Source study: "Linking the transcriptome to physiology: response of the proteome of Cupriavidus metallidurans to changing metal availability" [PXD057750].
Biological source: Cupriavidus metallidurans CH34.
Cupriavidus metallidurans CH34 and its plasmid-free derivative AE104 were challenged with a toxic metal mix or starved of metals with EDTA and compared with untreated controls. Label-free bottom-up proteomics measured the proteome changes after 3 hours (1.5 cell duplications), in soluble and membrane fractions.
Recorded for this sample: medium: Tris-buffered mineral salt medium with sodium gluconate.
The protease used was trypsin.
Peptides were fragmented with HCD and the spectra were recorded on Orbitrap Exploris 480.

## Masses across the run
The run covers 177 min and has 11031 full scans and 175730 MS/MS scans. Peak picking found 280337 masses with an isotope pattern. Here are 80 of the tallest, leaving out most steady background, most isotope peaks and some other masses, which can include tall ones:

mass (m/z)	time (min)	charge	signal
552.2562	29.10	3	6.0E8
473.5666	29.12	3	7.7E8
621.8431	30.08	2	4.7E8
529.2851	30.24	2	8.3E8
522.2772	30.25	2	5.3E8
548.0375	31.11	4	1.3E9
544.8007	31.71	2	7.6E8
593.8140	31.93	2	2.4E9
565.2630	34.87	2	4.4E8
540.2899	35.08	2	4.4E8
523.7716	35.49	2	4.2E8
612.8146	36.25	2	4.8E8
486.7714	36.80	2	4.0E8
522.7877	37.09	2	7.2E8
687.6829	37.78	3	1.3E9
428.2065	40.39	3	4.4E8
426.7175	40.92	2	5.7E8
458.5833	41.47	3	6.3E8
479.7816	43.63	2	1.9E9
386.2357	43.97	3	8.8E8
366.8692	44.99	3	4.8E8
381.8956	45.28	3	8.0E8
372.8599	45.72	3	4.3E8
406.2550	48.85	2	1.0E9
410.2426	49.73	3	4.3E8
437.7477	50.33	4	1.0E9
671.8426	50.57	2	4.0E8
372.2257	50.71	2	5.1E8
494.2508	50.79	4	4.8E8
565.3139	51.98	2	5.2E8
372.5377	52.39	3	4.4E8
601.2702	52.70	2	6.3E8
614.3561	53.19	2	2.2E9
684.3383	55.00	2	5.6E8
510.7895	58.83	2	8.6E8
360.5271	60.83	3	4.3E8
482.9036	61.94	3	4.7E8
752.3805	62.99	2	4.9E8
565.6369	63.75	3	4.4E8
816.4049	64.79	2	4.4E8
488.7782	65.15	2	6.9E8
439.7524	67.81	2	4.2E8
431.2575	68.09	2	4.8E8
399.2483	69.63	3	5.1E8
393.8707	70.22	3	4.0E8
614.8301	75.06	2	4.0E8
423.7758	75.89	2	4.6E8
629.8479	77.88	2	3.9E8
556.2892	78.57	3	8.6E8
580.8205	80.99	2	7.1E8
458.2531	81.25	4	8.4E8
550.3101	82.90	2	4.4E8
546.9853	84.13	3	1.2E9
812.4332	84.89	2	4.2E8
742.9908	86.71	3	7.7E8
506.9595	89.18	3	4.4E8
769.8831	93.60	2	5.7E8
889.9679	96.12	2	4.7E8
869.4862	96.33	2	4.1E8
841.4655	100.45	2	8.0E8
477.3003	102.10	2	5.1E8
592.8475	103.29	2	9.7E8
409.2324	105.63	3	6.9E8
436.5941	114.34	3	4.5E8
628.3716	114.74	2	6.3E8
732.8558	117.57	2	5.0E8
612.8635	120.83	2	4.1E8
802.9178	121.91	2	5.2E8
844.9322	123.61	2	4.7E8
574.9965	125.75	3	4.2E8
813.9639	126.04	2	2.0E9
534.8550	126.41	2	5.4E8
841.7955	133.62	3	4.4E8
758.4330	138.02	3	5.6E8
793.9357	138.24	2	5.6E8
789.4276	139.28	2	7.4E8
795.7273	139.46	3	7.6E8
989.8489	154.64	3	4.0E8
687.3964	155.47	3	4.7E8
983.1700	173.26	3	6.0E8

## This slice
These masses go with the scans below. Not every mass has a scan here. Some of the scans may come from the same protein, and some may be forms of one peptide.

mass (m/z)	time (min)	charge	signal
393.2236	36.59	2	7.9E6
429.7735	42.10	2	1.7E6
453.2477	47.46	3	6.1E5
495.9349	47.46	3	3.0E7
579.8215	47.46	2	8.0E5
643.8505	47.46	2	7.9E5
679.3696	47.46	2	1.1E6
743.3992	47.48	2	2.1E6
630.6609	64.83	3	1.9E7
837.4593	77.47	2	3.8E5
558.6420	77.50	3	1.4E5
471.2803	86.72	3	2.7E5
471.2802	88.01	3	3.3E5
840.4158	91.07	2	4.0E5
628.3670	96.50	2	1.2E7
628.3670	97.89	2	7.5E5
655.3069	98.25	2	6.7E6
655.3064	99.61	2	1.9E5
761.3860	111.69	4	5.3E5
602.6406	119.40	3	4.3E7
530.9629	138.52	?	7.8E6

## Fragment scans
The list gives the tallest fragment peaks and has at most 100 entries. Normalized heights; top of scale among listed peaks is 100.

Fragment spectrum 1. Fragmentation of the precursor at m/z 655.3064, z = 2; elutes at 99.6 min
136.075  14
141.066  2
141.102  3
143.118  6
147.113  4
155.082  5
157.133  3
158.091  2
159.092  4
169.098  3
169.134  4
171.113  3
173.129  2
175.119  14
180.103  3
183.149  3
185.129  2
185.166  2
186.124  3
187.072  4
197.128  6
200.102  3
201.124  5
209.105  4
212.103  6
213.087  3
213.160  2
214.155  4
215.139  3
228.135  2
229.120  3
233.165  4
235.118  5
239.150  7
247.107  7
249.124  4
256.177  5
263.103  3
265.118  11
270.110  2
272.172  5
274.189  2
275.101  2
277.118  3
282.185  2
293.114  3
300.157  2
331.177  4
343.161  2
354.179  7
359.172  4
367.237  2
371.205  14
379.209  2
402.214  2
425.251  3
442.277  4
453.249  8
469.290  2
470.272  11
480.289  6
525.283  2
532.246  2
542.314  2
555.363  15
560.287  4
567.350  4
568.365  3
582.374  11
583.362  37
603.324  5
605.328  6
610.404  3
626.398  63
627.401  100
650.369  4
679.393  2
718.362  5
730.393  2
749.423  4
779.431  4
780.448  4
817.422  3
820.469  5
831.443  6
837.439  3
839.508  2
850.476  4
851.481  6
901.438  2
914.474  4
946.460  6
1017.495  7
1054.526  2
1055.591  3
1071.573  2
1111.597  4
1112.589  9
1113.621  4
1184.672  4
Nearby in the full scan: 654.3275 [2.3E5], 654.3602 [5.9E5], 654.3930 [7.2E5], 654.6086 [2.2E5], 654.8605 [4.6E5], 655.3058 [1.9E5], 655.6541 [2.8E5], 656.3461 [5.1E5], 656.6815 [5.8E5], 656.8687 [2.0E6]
Putative peptide: EYADLDEIWR
Estimated probability: 0.90
From: Chaperone protein ClpB (clpB, Q1LLY8)
Annotation:
  136.075 imm(Y)
  158.091 y_1-NH3
  159.092 imm(W)
  175.119 y_1
  265.118 a_2
  275.101 b_2-H2O
  293.114 b_2
  603.324 y_4
  718.362 y_5
  831.443 y_6
  946.460 y_7
  1017.495 y_8

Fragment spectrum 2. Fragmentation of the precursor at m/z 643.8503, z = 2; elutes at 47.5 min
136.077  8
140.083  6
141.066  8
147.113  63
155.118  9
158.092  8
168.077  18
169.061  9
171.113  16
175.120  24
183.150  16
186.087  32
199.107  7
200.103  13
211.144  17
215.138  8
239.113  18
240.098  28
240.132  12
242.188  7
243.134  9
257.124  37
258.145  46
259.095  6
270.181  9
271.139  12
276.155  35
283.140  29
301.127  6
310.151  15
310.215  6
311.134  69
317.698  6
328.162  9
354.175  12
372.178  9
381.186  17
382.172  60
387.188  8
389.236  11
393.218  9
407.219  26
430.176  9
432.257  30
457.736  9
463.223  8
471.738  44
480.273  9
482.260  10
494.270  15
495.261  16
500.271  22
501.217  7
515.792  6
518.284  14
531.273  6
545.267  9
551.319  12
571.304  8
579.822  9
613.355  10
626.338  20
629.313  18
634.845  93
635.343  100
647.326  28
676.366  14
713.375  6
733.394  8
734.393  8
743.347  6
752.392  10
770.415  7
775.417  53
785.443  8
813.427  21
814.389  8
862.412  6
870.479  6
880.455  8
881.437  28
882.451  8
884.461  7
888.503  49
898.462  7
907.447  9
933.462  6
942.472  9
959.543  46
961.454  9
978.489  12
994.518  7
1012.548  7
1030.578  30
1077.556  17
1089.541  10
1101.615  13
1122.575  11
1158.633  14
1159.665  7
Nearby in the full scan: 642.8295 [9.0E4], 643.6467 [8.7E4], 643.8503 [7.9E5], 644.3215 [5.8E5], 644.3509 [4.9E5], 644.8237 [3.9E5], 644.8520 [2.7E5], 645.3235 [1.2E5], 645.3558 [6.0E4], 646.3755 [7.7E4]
Putative peptide: QGAAALKEEIEK
Estimated probability: 0.99
From: Chaperone protein ClpB (clpB, Q1LLY8)
Annotation:
  147.113 y_1
  158.092 a_2
  168.077 b_2-H2O
  169.061 b_2-NH3
  186.087 b_2
  200.103 internal-GAA
  215.138 internal-EI-CO
  239.113 b_3-H2O
  240.098 b_3-NH3
  242.188 internal-LK
  243.134 internal-EI
  257.124 b_3
  258.145 y_2-H2O
  259.095 internal-EE
  271.139 internal-GAAA
  276.155 y_2
  310.151 b_4-H2O
  311.134 b_4-NH3
  328.162 b_4
  372.178 internal-EEI
  381.186 b_5-H2O
  382.172 b_5-NH3
  387.188 internal-KEE
  389.236 y_3
  480.273 y_8²⁺
  494.270 b_6-H2O
  495.261 b_6-NH3
  500.271 y_4-H2O
  501.217 internal-EEIE
  515.792 y_9²⁺
  518.284 y_4
  571.304 y_11-NH3²⁺
  579.822 y_11²⁺
  629.313 y_5-H2O
  634.845 prec-H2O²⁺
  635.343 prec-NH3²⁺
  647.326 y_5
  752.392 b_8-NH3
  775.417 y_6
  880.455 b_9-H2O
  881.437 b_9-NH3
  888.503 y_7
  898.462 b_9
  959.543 y_8
  994.518 b_10-NH3
  1030.578 y_9
  1101.615 y_10
  1122.575 b_11-H2O
  1158.633 y_11

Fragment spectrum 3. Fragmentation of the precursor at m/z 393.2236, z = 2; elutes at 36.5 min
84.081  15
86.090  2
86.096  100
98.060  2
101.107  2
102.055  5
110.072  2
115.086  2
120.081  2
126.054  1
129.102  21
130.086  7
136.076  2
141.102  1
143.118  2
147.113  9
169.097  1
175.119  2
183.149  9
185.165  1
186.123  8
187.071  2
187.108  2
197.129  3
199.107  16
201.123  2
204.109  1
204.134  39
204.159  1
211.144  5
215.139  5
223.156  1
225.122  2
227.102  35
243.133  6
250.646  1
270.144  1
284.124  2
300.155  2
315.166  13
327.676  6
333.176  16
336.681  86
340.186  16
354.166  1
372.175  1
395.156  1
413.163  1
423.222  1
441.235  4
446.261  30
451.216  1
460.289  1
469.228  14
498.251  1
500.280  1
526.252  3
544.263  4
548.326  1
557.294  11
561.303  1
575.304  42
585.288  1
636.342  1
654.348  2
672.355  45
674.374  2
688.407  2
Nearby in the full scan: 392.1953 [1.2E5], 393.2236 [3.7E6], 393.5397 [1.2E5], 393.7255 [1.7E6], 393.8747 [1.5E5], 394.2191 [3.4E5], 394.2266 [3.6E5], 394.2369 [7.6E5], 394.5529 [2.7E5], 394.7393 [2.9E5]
Putative peptide: LPELEGK
Estimated probability: 0.99
From: Chaperone protein ClpB (clpB, Q1LLY8)
Annotation:
  84.081 imm(K-NH3)
  86.096 imm(L/I)
  101.107 imm(K)
  102.055 imm(E)
  129.102 y_1-H2O
  130.086 y_1-NH3
  147.113 y_1
  183.149 a_2
  186.123 y_2-H2O
  187.071 internal-EG
  187.108 y_2-NH3
  199.107 internal-PE-CO
  204.134 y_2
  211.144 b_2
  215.139 internal-EL-CO
  225.122 internal-EL-H2O
  227.102 internal-PE
  243.133 internal-EL
  300.155 internal-LEG
  315.166 y_3-H2O
  327.676 y_6-H2O²⁺
  333.176 y_3
  336.681 y_6²⁺
  340.186 b_3
  354.166 internal-ELE-H2O
  372.175 internal-ELE
  446.261 y_4
  469.228 internal-PELE
  526.252 internal-PELEG
  557.294 y_5-H2O
  575.304 y_5
  654.348 y_6-H2O
  672.355 y_6

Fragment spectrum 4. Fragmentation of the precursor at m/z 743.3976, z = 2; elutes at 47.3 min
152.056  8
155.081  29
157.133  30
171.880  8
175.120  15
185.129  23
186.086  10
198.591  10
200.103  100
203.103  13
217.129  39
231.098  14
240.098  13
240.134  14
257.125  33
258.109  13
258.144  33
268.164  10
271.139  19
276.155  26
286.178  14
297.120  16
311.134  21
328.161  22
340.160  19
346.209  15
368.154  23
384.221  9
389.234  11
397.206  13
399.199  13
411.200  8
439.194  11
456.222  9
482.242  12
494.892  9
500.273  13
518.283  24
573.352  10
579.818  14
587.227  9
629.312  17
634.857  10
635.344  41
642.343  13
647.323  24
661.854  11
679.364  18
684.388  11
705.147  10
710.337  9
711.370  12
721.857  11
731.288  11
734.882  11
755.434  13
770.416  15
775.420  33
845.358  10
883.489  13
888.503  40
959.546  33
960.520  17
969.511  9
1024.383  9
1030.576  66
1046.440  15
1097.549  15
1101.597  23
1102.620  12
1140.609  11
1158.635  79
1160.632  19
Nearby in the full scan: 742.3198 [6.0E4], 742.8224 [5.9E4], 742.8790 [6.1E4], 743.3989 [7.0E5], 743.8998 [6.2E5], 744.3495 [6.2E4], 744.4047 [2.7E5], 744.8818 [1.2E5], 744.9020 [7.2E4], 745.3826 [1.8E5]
Against scan 2, the neutral mass is about 199.09 Da heavier. The two peak together, so the shorter may have broken off the longer in the ion source. Recurring here: that scan's y_5, y_6, y_7, y_8, y_9, y_10, y_11 and y_11²⁺. Moved by the same mass: scan 2's b_3 to 456.222 (b_6 here), b_9 to 1097.549 (b_12 here).
Putative peptide: GAAQGAAALKEEIEK
Estimated probability: 0.99
From: Chaperone protein ClpB (clpB, Q1LLY8)
Annotation:
  157.133 internal-AL-CO
  185.129 internal-AL
  186.086 internal-QG
  200.103 b_3
  257.125 internal-AQG
  258.144 y_2-H2O
  271.139 internal-AAQ
  276.155 y_2
  311.134 b_4-NH3
  328.161 b_4
  368.154 b_5-NH3
  389.234 y_3
  439.194 b_6-NH3
  456.222 b_6
  500.273 y_4-H2O
  518.283 y_4
  579.818 y_11²⁺
  629.312 y_5-H2O
  634.857 y_12-H2O²⁺
  635.344 y_12-NH3²⁺
  647.323 y_5
  679.364 y_13²⁺
  711.370 b_9
  734.882 prec-NH3²⁺
  775.420 y_6
  888.503 y_7
  959.546 y_8
  1030.576 y_9
  1097.549 b_12
  1101.597 y_10
  1140.609 y_11-H2O
  1158.635 y_11

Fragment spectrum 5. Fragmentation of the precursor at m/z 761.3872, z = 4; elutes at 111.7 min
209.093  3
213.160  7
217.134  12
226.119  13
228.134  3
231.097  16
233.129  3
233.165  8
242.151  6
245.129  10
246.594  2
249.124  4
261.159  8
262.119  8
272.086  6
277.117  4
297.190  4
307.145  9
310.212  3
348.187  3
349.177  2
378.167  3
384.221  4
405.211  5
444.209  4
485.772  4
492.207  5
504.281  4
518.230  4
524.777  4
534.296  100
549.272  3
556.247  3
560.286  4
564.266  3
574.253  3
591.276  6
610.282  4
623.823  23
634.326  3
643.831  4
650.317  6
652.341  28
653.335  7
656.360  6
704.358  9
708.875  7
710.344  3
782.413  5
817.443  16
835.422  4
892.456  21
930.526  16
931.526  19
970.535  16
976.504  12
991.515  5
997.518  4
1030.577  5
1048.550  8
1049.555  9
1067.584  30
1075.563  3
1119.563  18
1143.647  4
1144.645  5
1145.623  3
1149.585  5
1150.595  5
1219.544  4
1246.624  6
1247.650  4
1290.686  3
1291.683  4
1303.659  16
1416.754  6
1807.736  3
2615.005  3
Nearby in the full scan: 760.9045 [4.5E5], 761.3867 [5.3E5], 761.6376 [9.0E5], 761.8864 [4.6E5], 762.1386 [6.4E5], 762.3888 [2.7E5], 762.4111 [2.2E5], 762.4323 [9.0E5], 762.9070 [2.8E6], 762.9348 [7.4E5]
Putative peptide: AGLSDENKPYGSFLFLGPTGVGK[+57.0215]TELC[+57.0215]K
Estimated probability: 0.90
From: Chaperone protein ClpB (clpB, Q1LLY8)
Annotation:
  242.151 b_3
  307.145 y_2
  405.211 internal-GSFL
  444.209 b_5
  524.777 y_9²⁺
  549.272 y_4
  610.282 b_12²⁺
  623.823 y_11²⁺
  643.831 y_12-NH3²⁺
  650.317 y_5
  652.341 y_12²⁺
  708.875 y_13²⁺
  782.413 y_14²⁺
  835.422 y_6
  892.456 y_7
  991.515 y_8
  1048.550 y_9
  1049.555 y_9+i
  1149.585 y_10
  1150.595 y_10+i
  1219.544 b_12
  1246.624 y_11
  1247.650 b_24²⁺
  1303.659 y_12
  1416.754 y_13

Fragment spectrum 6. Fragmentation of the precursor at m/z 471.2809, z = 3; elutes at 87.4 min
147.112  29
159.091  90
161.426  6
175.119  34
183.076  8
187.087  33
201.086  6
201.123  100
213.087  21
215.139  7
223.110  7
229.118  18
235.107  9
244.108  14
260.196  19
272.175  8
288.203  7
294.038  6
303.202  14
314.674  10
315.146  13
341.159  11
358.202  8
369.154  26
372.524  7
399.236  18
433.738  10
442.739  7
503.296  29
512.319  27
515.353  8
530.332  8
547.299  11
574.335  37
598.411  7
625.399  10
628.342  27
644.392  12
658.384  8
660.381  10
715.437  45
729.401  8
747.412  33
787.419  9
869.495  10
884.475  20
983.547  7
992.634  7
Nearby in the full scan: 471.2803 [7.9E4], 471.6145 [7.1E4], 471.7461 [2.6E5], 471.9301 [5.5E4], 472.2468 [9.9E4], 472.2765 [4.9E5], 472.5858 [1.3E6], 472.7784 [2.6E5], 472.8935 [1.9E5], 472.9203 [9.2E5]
Putative peptide: RLELIEQEIIR
Estimated probability: 0.90
From: Chaperone protein ClpB (clpB, Q1LLY8)
Annotation:
  175.119 y_1
  288.203 y_2
  399.236 b_3
  512.319 b_4
  530.332 y_4
  625.399 b_5
  658.384 y_5
  787.419 y_6
Likely co-fragmented peptide: DLAELVGVK [z=2] - y_1 147.112, b_2 229.118, y_3 303.202, y_5 515.353, y_6 644.392, y_7 715.437

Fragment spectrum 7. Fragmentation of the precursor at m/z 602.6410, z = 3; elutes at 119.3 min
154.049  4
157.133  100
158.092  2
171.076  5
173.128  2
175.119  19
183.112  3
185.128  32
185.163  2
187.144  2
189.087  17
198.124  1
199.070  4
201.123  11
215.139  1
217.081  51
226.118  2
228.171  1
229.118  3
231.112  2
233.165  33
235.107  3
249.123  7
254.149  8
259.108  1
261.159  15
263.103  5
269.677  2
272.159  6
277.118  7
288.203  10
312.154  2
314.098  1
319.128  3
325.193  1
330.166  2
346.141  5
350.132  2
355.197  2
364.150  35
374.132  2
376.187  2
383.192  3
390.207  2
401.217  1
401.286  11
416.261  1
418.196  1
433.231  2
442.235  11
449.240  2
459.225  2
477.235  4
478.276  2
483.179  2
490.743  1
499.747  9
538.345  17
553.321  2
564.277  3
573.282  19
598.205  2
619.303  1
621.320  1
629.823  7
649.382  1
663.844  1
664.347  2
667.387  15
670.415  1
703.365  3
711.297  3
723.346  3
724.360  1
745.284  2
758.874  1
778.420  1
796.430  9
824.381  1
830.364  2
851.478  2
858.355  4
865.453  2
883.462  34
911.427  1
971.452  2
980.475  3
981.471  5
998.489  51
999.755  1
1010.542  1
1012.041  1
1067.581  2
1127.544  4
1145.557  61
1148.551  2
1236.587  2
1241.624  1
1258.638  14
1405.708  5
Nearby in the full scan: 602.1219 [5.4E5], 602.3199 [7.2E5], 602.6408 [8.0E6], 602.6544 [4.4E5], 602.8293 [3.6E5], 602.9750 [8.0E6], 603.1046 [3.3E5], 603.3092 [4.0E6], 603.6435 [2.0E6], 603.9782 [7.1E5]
Putative peptide: ALSEFLFDSEEHLIR
Estimated probability: 0.99
From: Chaperone protein ClpB (clpB, Q1LLY8)
Annotation:
  157.133 a_2
  158.092 y_1-NH3
  173.128 internal-LS-CO
  175.119 y_1
  183.112 internal-LS-H2O
  185.128 b_2
  189.087 internal-SE-CO
  199.070 internal-SE-H2O
  201.123 internal-LS
  217.081 internal-SE
  233.165 internal-FL-CO
  235.107 internal-FD-CO
  249.123 internal-EF-CO
  254.149 b_3-H2O
  259.108 internal-EF-H2O
  261.159 internal-FL
  263.103 internal-FD
  269.677 y_4²⁺
  272.159 b_3
  277.118 internal-EF
  288.203 y_2
  312.154 internal-LSE-H2O
  325.193 y_5-H2O²⁺
  330.166 internal-LSE
  346.141 internal-SEF-H2O
  350.132 internal-FDS
  364.150 internal-SEF
  376.187 internal-LFD
  383.192 b_4-H2O
  390.207 y_6-NH3²⁺
  401.286 y_3
  433.231 y_7-H2O²⁺
  442.235 y_7²⁺
  477.235 internal-LSEF
  483.179 internal-SEEH
  490.743 y_8-H2O²⁺
  499.747 y_8²⁺
  538.345 y_4
  564.277 y_9-H2O²⁺
  573.282 y_9²⁺
  629.823 y_10²⁺
  649.382 y_5-H2O
  667.387 y_5
  703.365 y_11²⁺
  758.874 y_12-H2O²⁺
  778.420 y_6-H2O
  796.430 y_6
  865.453 y_7-H2O
  883.462 y_7
  980.475 y_8-H2O
  981.471 y_8-NH3
  998.489 y_8
  1127.544 y_9-H2O
  1145.557 y_9
  1241.624 y_10-NH3
  1258.638 y_10
  1405.708 y_11

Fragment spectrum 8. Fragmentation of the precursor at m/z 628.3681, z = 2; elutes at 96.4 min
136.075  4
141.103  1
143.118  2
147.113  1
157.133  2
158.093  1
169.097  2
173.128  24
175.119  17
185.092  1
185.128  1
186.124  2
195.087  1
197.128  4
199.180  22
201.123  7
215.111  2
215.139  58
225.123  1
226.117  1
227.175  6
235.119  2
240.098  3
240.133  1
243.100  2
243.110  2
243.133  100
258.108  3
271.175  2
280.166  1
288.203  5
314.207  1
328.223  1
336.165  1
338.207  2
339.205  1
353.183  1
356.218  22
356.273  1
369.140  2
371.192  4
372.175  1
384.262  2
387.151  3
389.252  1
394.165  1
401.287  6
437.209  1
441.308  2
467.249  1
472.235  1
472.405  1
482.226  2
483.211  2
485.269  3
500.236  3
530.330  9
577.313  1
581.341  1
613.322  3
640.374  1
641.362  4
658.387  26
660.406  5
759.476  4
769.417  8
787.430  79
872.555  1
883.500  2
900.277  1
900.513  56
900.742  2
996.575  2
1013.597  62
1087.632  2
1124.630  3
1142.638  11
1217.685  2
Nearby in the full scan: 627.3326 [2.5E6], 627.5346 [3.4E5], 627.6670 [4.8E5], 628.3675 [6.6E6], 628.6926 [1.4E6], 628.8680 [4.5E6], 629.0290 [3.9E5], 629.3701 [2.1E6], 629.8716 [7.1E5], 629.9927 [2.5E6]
Relative to scan 6, this peptide measures about 156.10 Da lighter. The peaks in common include that scan's y_1, y_2, y_4, y_5 and y_6. Moved by the same mass: scan 6's b_3 to 243.133 (b_2 here), b_4 to 356.218 (b_3 here).
Putative peptide: LELIEQEIIR
Estimated probability: 0.99
From: Chaperone protein ClpB (clpB, Q1LLY8)
Annotation:
  158.093 y_1-NH3
  175.119 y_1
  199.180 internal-LI-CO
  215.139 a_2
  225.123 b_2-H2O
  227.175 internal-LI
  240.098 internal-EQ-H2O
  243.133 b_2
  258.108 internal-EQ
  271.175 y_2-NH3
  288.203 y_2
  328.223 a_3
  338.207 b_3-H2O
  353.183 internal-IEQ-H2O
  356.218 b_3
  369.140 internal-EQE-H2O
  371.192 internal-IEQ
  384.262 y_3-NH3
  387.151 internal-EQE
  401.287 y_3
  500.236 internal-IEQE
  530.330 y_4
  640.374 y_5-H2O
  641.362 y_5-NH3
  658.387 y_5
  769.417 y_6-H2O
  787.430 y_6
  900.513 y_7
  996.575 y_8-NH3
  1013.597 y_8
  1124.630 y_9-H2O
  1142.638 y_9

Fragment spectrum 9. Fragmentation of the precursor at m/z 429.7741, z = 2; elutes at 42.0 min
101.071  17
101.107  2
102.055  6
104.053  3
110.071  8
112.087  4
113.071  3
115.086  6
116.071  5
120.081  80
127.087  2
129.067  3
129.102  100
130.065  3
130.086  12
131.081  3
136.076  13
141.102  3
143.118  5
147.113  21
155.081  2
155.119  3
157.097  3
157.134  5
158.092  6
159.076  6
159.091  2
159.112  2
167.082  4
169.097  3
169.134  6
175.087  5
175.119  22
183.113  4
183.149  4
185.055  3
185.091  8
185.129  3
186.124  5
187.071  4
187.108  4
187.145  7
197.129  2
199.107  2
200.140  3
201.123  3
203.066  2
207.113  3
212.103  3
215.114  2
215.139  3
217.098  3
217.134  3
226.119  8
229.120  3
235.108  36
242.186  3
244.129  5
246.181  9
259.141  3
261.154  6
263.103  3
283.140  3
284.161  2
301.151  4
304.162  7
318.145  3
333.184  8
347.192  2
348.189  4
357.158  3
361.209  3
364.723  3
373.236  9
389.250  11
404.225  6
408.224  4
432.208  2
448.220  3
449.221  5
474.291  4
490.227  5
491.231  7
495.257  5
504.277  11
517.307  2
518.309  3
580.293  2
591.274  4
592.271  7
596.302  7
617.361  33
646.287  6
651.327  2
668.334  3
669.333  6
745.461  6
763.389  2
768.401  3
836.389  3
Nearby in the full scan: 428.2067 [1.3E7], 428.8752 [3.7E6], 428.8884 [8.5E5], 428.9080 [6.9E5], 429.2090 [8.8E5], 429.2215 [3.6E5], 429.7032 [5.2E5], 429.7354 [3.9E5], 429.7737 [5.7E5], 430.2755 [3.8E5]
Putative peptide: IKLDITR
Estimated probability: 0.60
From: Chaperone protein ClpB (clpB, Q1LLY8), if the peptide is right
Annotation:
  101.107 imm(K)
  112.087 imm(R-NH3)
  158.092 y_1-NH3
  175.119 y_1
  242.186 b_2
  244.129 y_4-NH3²⁺
  259.141 y_2-NH3
  364.723 y_6-NH3²⁺
  373.236 y_6²⁺
  389.250 y_3
  504.277 y_4
  617.361 y_5
  745.461 y_6

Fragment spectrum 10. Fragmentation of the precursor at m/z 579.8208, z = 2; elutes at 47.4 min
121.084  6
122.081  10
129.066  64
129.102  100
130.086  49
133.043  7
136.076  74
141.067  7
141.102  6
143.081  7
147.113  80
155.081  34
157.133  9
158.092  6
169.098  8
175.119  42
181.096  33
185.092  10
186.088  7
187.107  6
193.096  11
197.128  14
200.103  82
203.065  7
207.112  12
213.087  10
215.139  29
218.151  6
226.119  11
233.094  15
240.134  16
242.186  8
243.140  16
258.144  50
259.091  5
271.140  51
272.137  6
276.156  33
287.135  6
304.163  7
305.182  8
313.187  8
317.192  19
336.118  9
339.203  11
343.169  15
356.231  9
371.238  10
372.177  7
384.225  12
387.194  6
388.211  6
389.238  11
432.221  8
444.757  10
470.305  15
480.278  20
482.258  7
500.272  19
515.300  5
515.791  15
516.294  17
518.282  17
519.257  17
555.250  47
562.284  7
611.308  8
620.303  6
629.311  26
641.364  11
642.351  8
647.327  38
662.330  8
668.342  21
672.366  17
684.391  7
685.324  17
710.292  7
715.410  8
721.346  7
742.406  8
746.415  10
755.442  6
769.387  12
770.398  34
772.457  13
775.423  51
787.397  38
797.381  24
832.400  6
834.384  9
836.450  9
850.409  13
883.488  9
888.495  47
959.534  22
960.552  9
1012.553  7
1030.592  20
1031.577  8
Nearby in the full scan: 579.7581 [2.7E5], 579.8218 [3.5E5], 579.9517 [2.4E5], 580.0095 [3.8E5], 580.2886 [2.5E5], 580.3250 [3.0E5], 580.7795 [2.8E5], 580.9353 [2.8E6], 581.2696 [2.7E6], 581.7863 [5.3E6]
Relative to scan 2, this peptide measures about 128.06 Da lighter. The two peak together, so the shorter may have broken off the longer in the ion source. Recurring here: that scan's y_4, y_5, y_6, y_7, y_8, y_8²⁺, y_9 and y_9²⁺. Moved by the same mass: that scan's b_3 to 129.066 (b_2 here), b_4 to 200.103 (b_3 here), b_9 to 770.398 (b_8 here).
Putative peptide: GAAALKEEIEK
Estimated probability: 0.99
From: Chaperone protein ClpB (clpB, Q1LLY8)
Annotation:
  129.066 b_2
  129.102 y_1-H2O
  130.086 y_1-NH3
  143.081 internal-AA
  147.113 y_1
  200.103 b_3
  242.186 internal-LK
  258.144 y_2-H2O
  259.091 internal-EE
  271.140 b_4
  276.156 y_2
  356.231 a_5
  372.177 internal-EEI
  384.225 b_5
  388.211 y_6²⁺
  389.238 y_3
  444.757 y_7²⁺
  480.278 y_8²⁺
  500.272 y_4-H2O
  515.791 y_9²⁺
  516.294 y_9²⁺+i
  518.282 y_4
  629.311 y_5-H2O
  641.364 b_7
  647.327 y_5
  742.406 a_8
  770.398 b_8
  775.423 y_6
  883.488 b_9
  888.495 y_7
  959.534 y_8
  1012.553 y_9-H2O
  1030.592 y_9

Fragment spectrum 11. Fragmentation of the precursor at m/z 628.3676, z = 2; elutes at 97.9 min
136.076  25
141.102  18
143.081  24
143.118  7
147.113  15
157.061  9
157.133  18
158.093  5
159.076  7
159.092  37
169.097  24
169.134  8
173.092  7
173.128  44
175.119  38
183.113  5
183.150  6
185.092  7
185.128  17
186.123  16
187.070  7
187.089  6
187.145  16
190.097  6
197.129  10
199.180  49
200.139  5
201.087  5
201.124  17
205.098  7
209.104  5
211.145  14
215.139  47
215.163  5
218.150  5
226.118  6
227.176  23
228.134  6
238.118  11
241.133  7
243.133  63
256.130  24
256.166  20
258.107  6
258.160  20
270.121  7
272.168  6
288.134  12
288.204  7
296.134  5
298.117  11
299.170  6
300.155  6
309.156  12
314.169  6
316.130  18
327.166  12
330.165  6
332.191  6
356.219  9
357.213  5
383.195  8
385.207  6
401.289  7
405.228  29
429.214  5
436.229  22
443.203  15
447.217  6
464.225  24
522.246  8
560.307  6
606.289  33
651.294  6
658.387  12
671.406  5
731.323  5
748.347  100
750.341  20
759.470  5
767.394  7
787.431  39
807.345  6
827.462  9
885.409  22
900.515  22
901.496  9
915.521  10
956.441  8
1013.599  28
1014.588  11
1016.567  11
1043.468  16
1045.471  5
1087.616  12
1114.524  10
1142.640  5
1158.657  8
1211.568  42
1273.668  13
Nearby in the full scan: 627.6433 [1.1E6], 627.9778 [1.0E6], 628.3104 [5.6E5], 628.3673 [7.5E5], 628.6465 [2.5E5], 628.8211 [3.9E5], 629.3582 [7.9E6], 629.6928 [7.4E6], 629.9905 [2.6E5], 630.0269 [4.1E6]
The same precursor as scan 8, but 2 min later. Shared peaks include that scan's y_1, y_2, y_3, y_5, y_6, y_7, y_8 and y_9.
Putative peptide: LELIEQEIIR
Estimated probability: 0.99
From: Chaperone protein ClpB (clpB, Q1LLY8)
Annotation:
  158.093 y_1-NH3
  175.119 y_1
  215.139 a_2
  243.133 b_2
  288.204 y_2
  356.219 b_3
  401.289 y_3
  658.387 y_5
  787.431 y_6
  900.515 y_7
  1013.599 y_8
  1142.640 y_9

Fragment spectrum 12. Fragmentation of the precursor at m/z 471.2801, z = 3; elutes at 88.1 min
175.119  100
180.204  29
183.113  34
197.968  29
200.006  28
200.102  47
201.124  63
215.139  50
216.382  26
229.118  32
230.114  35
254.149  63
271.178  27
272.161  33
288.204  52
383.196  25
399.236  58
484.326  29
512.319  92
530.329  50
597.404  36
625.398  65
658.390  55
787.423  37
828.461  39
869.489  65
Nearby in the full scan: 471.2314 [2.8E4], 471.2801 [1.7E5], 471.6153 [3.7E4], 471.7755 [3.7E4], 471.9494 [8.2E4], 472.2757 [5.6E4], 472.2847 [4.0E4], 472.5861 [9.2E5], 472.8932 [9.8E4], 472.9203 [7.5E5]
Same precursor as scan 6. The peaks in common include that scan's b_3, b_4, b_5, y_1, y_2, y_4, y_5 and y_6.
Putative peptide: RLELIEQEIIR
Estimated probability: 0.99
From: Chaperone protein ClpB (clpB, Q1LLY8)
Annotation:
  175.119 y_1
  271.178 y_2-NH3
  288.204 y_2
  399.236 b_3
  484.326 a_4
  512.319 b_4
  530.329 y_4
  597.404 a_5
  625.398 b_5
  658.390 y_5
  787.423 y_6

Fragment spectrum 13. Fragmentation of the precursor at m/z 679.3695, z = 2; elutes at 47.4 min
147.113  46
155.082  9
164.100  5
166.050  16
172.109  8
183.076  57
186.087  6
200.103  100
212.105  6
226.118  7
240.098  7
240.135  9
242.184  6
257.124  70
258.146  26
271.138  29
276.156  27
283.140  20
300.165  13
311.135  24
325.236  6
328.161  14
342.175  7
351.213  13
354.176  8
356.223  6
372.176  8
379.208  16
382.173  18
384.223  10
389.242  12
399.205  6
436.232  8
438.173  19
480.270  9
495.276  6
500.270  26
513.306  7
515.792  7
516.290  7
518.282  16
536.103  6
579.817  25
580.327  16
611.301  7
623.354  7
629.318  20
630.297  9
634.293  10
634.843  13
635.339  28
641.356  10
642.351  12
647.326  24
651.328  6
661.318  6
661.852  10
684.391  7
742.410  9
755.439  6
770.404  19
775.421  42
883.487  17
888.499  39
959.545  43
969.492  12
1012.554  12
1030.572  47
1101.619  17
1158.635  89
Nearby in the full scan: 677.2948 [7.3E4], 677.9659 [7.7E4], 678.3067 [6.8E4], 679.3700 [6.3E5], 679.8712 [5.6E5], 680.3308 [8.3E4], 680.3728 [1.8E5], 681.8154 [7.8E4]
Relative to scan 2, the neutral mass is about 71.04 Da heavier. The two peak together, so the shorter may have broken off the longer in the ion source. Recurring here: that scan's y_7, y_8, y_8²⁺, y_9, y_9²⁺, y_10, y_11 and y_11²⁺. Moved by the same mass: that scan's b_2 to 257.124 (b_3 here), b_3 to 328.161 (b_4 here), b_4 to 399.205 (b_5 here), b_9 to 969.492 (b_10 here).
Putative peptide: AQGAAALKEEIEK
Estimated probability: 0.99
From: Chaperone protein ClpB (clpB, Q1LLY8)
Annotation:
  147.113 y_1
  172.109 a_2
  183.076 b_2-NH3
  186.087 internal-QG
  200.103 b_2
  240.098 b_3-NH3
  242.184 internal-LK
  257.124 b_3
  258.146 y_2-H2O
  271.138 internal-GAAA
  276.156 y_2
  300.165 a_4
  311.135 b_4-NH3
  328.161 b_4
  372.176 internal-EEI
  379.208 y_6-H2O²⁺
  382.173 b_5-NH3
  389.242 y_3
  399.205 b_5
  480.270 y_8²⁺
  500.270 y_4-H2O
  515.792 y_9²⁺
  516.290 y_9²⁺+i
  518.282 y_4
  579.817 y_11²⁺
  629.318 y_5-H2O
  630.297 y_5-NH3
  634.843 y_12-H2O²⁺
  635.339 y_12-NH3²⁺
  647.326 y_5
  775.421 y_6
  888.499 y_7
  959.545 y_8
  969.492 b_10
  1012.554 y_9-H2O
  1030.572 y_9
  1101.619 y_10
  1158.635 y_11

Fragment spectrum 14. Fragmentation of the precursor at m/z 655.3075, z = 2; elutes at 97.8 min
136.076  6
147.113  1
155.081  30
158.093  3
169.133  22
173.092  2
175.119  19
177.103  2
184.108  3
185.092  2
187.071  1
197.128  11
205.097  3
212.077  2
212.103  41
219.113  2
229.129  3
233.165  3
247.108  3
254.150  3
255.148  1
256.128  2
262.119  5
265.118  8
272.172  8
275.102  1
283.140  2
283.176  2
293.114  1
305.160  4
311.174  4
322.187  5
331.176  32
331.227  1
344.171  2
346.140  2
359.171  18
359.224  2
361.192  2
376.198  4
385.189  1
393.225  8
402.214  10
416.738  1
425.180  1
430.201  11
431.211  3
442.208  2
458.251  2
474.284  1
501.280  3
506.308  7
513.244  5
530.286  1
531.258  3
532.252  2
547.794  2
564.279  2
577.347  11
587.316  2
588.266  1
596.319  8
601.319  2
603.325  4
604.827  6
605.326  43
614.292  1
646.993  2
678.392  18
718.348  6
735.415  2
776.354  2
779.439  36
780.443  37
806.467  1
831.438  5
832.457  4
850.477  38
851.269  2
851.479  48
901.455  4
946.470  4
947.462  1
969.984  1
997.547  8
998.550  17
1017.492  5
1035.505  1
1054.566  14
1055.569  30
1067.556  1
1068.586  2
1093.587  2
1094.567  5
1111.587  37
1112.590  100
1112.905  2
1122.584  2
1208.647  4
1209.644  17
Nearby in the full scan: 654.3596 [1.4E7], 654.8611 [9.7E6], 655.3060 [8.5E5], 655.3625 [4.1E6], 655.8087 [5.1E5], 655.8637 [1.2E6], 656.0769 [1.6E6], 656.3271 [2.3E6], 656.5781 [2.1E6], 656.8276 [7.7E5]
Same precursor as scan 1, but 2 min earlier. Recurring here: that scan's b_2, y_1, y_4, y_5, y_6, y_7 and y_8.
Putative peptide: EYADLDEIWR
Estimated probability: 0.90
From: Chaperone protein ClpB (clpB, Q1LLY8)
Annotation:
  136.076 imm(Y)
  158.093 y_1-NH3
  175.119 y_1
  265.118 a_2
  275.102 b_2-H2O
  293.114 b_2
  344.171 y_2-NH3
  346.140 b_3-H2O
  361.192 y_2
  474.284 y_3
  603.325 y_4
  718.348 y_5
  831.438 y_6
  946.470 y_7
  1017.492 y_8
Likely co-fragmented peptide: VPGGFATTALAFR [z=2] - b_2 197.128, b_3 254.150, b_4 311.174, y_2 322.187, y_3 393.225, y_4 506.308, y_5 577.347, y_6 678.392, y_7 779.439, y_8 850.477, y_9 997.547, y_10 1054.566, y_11 1111.587, y_12 1208.647

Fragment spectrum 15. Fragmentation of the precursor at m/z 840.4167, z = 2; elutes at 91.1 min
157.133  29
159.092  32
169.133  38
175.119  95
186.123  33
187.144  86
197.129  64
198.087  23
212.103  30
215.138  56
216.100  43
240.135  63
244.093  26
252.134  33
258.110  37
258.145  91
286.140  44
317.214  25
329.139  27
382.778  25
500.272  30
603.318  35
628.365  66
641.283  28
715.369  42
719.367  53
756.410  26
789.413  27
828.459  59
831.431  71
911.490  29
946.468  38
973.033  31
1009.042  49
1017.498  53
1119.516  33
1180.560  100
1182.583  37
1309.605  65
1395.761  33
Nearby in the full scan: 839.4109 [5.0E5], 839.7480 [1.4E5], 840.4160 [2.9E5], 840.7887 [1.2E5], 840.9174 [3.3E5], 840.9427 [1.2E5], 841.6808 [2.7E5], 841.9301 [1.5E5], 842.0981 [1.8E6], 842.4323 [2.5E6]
Compared with scan 14, this peptide measures about 370.22 Da heavier. Shared peaks include that scan's y_1, y_4, y_6, y_7 and y_8.
Putative peptide: LEKEYADLDEIWR
Estimated probability: 0.99
From: Chaperone protein ClpB (clpB, Q1LLY8)
Annotation:
  159.092 imm(W)
  175.119 y_1
  215.138 a_2
  500.272 b_4
  603.318 y_4
  831.431 y_6
  946.468 y_7
  1017.498 y_8
  1180.560 y_9
  1309.605 y_10

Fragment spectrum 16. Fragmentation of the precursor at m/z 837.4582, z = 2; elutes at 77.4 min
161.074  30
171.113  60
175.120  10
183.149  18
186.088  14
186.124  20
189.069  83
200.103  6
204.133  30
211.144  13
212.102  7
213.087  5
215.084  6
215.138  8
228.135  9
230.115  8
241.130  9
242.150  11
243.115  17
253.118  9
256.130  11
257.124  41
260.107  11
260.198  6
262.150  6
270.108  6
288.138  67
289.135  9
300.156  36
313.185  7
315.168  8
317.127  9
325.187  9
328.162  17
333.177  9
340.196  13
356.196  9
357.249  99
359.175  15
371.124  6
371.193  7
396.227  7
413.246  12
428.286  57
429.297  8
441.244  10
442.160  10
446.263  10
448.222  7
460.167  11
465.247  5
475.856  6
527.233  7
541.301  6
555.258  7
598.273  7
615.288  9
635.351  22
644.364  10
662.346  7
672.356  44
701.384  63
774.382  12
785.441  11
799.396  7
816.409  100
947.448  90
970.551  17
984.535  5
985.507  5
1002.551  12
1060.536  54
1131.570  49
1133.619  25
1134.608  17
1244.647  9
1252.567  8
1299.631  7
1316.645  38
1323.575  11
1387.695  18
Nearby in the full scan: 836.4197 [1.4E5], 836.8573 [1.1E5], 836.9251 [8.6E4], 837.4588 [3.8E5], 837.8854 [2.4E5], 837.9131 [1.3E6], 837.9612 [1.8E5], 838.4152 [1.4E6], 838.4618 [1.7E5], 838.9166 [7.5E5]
Against scan 3, this peptide measures about 888.47 Da heavier. Shared peaks include that scan's y_2, y_3, y_4 and y_6.
Putative peptide: VAELQYGKLPELEGK
Estimated probability: 0.99
From: Chaperone protein ClpB (clpB, Q1LLY8)
Annotation:
  171.113 b_2
  186.124 y_2-H2O
  204.133 y_2
  300.156 b_3
  315.168 y_3-H2O
  333.177 y_3
  413.246 b_4
  446.263 y_4
  541.301 b_5
  672.356 y_6
  785.441 y_7
  970.551 y_9
  984.535 b_9-H2O
  1002.551 b_9
  1133.619 y_10
  1244.647 y_11-NH3

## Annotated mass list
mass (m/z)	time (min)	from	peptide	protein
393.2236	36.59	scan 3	LPELEGK	clpB
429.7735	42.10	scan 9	IKLDITR (uncertain)	clpB, if the peptide is right
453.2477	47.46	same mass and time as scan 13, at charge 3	AQGAAALKEEIEK	clpB
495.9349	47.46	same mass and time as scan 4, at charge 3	GAAQGAAALKEEIEK	clpB
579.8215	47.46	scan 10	GAAALKEEIEK	clpB
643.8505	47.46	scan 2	QGAAALKEEIEK	clpB
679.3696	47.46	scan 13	AQGAAALKEEIEK	clpB
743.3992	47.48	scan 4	GAAQGAAALKEEIEK	clpB
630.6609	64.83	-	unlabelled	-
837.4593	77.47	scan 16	VAELQYGKLPELEGK	clpB
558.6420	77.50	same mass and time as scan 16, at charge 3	VAELQYGKLPELEGK	clpB
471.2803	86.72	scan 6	RLELIEQEIIR	clpB
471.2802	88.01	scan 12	RLELIEQEIIR	clpB
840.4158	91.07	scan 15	LEKEYADLDEIWR	clpB
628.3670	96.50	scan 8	LELIEQEIIR	clpB
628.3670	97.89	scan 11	LELIEQEIIR	clpB
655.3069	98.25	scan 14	EYADLDEIWR	clpB
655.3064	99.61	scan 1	EYADLDEIWR	clpB
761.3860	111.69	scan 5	AGLSDENKPYGSFLFLGPTGVGK[+57.0215]TELC[+57.0215]K	clpB
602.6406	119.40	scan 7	ALSEFLFDSEEHLIR	clpB
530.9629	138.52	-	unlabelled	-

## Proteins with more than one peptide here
- Scans 1, 2, 3, 4, 5, 6, 7, 8, 10, 11, 12, 13, 14, 15 and 16: 12 peptides of Chaperone protein ClpB (clpB, Q1LLY8). These scans cover residues 439-462, 466-480, 497-511 and 592-634 of its 862 residues. Scan 9 may belong here too.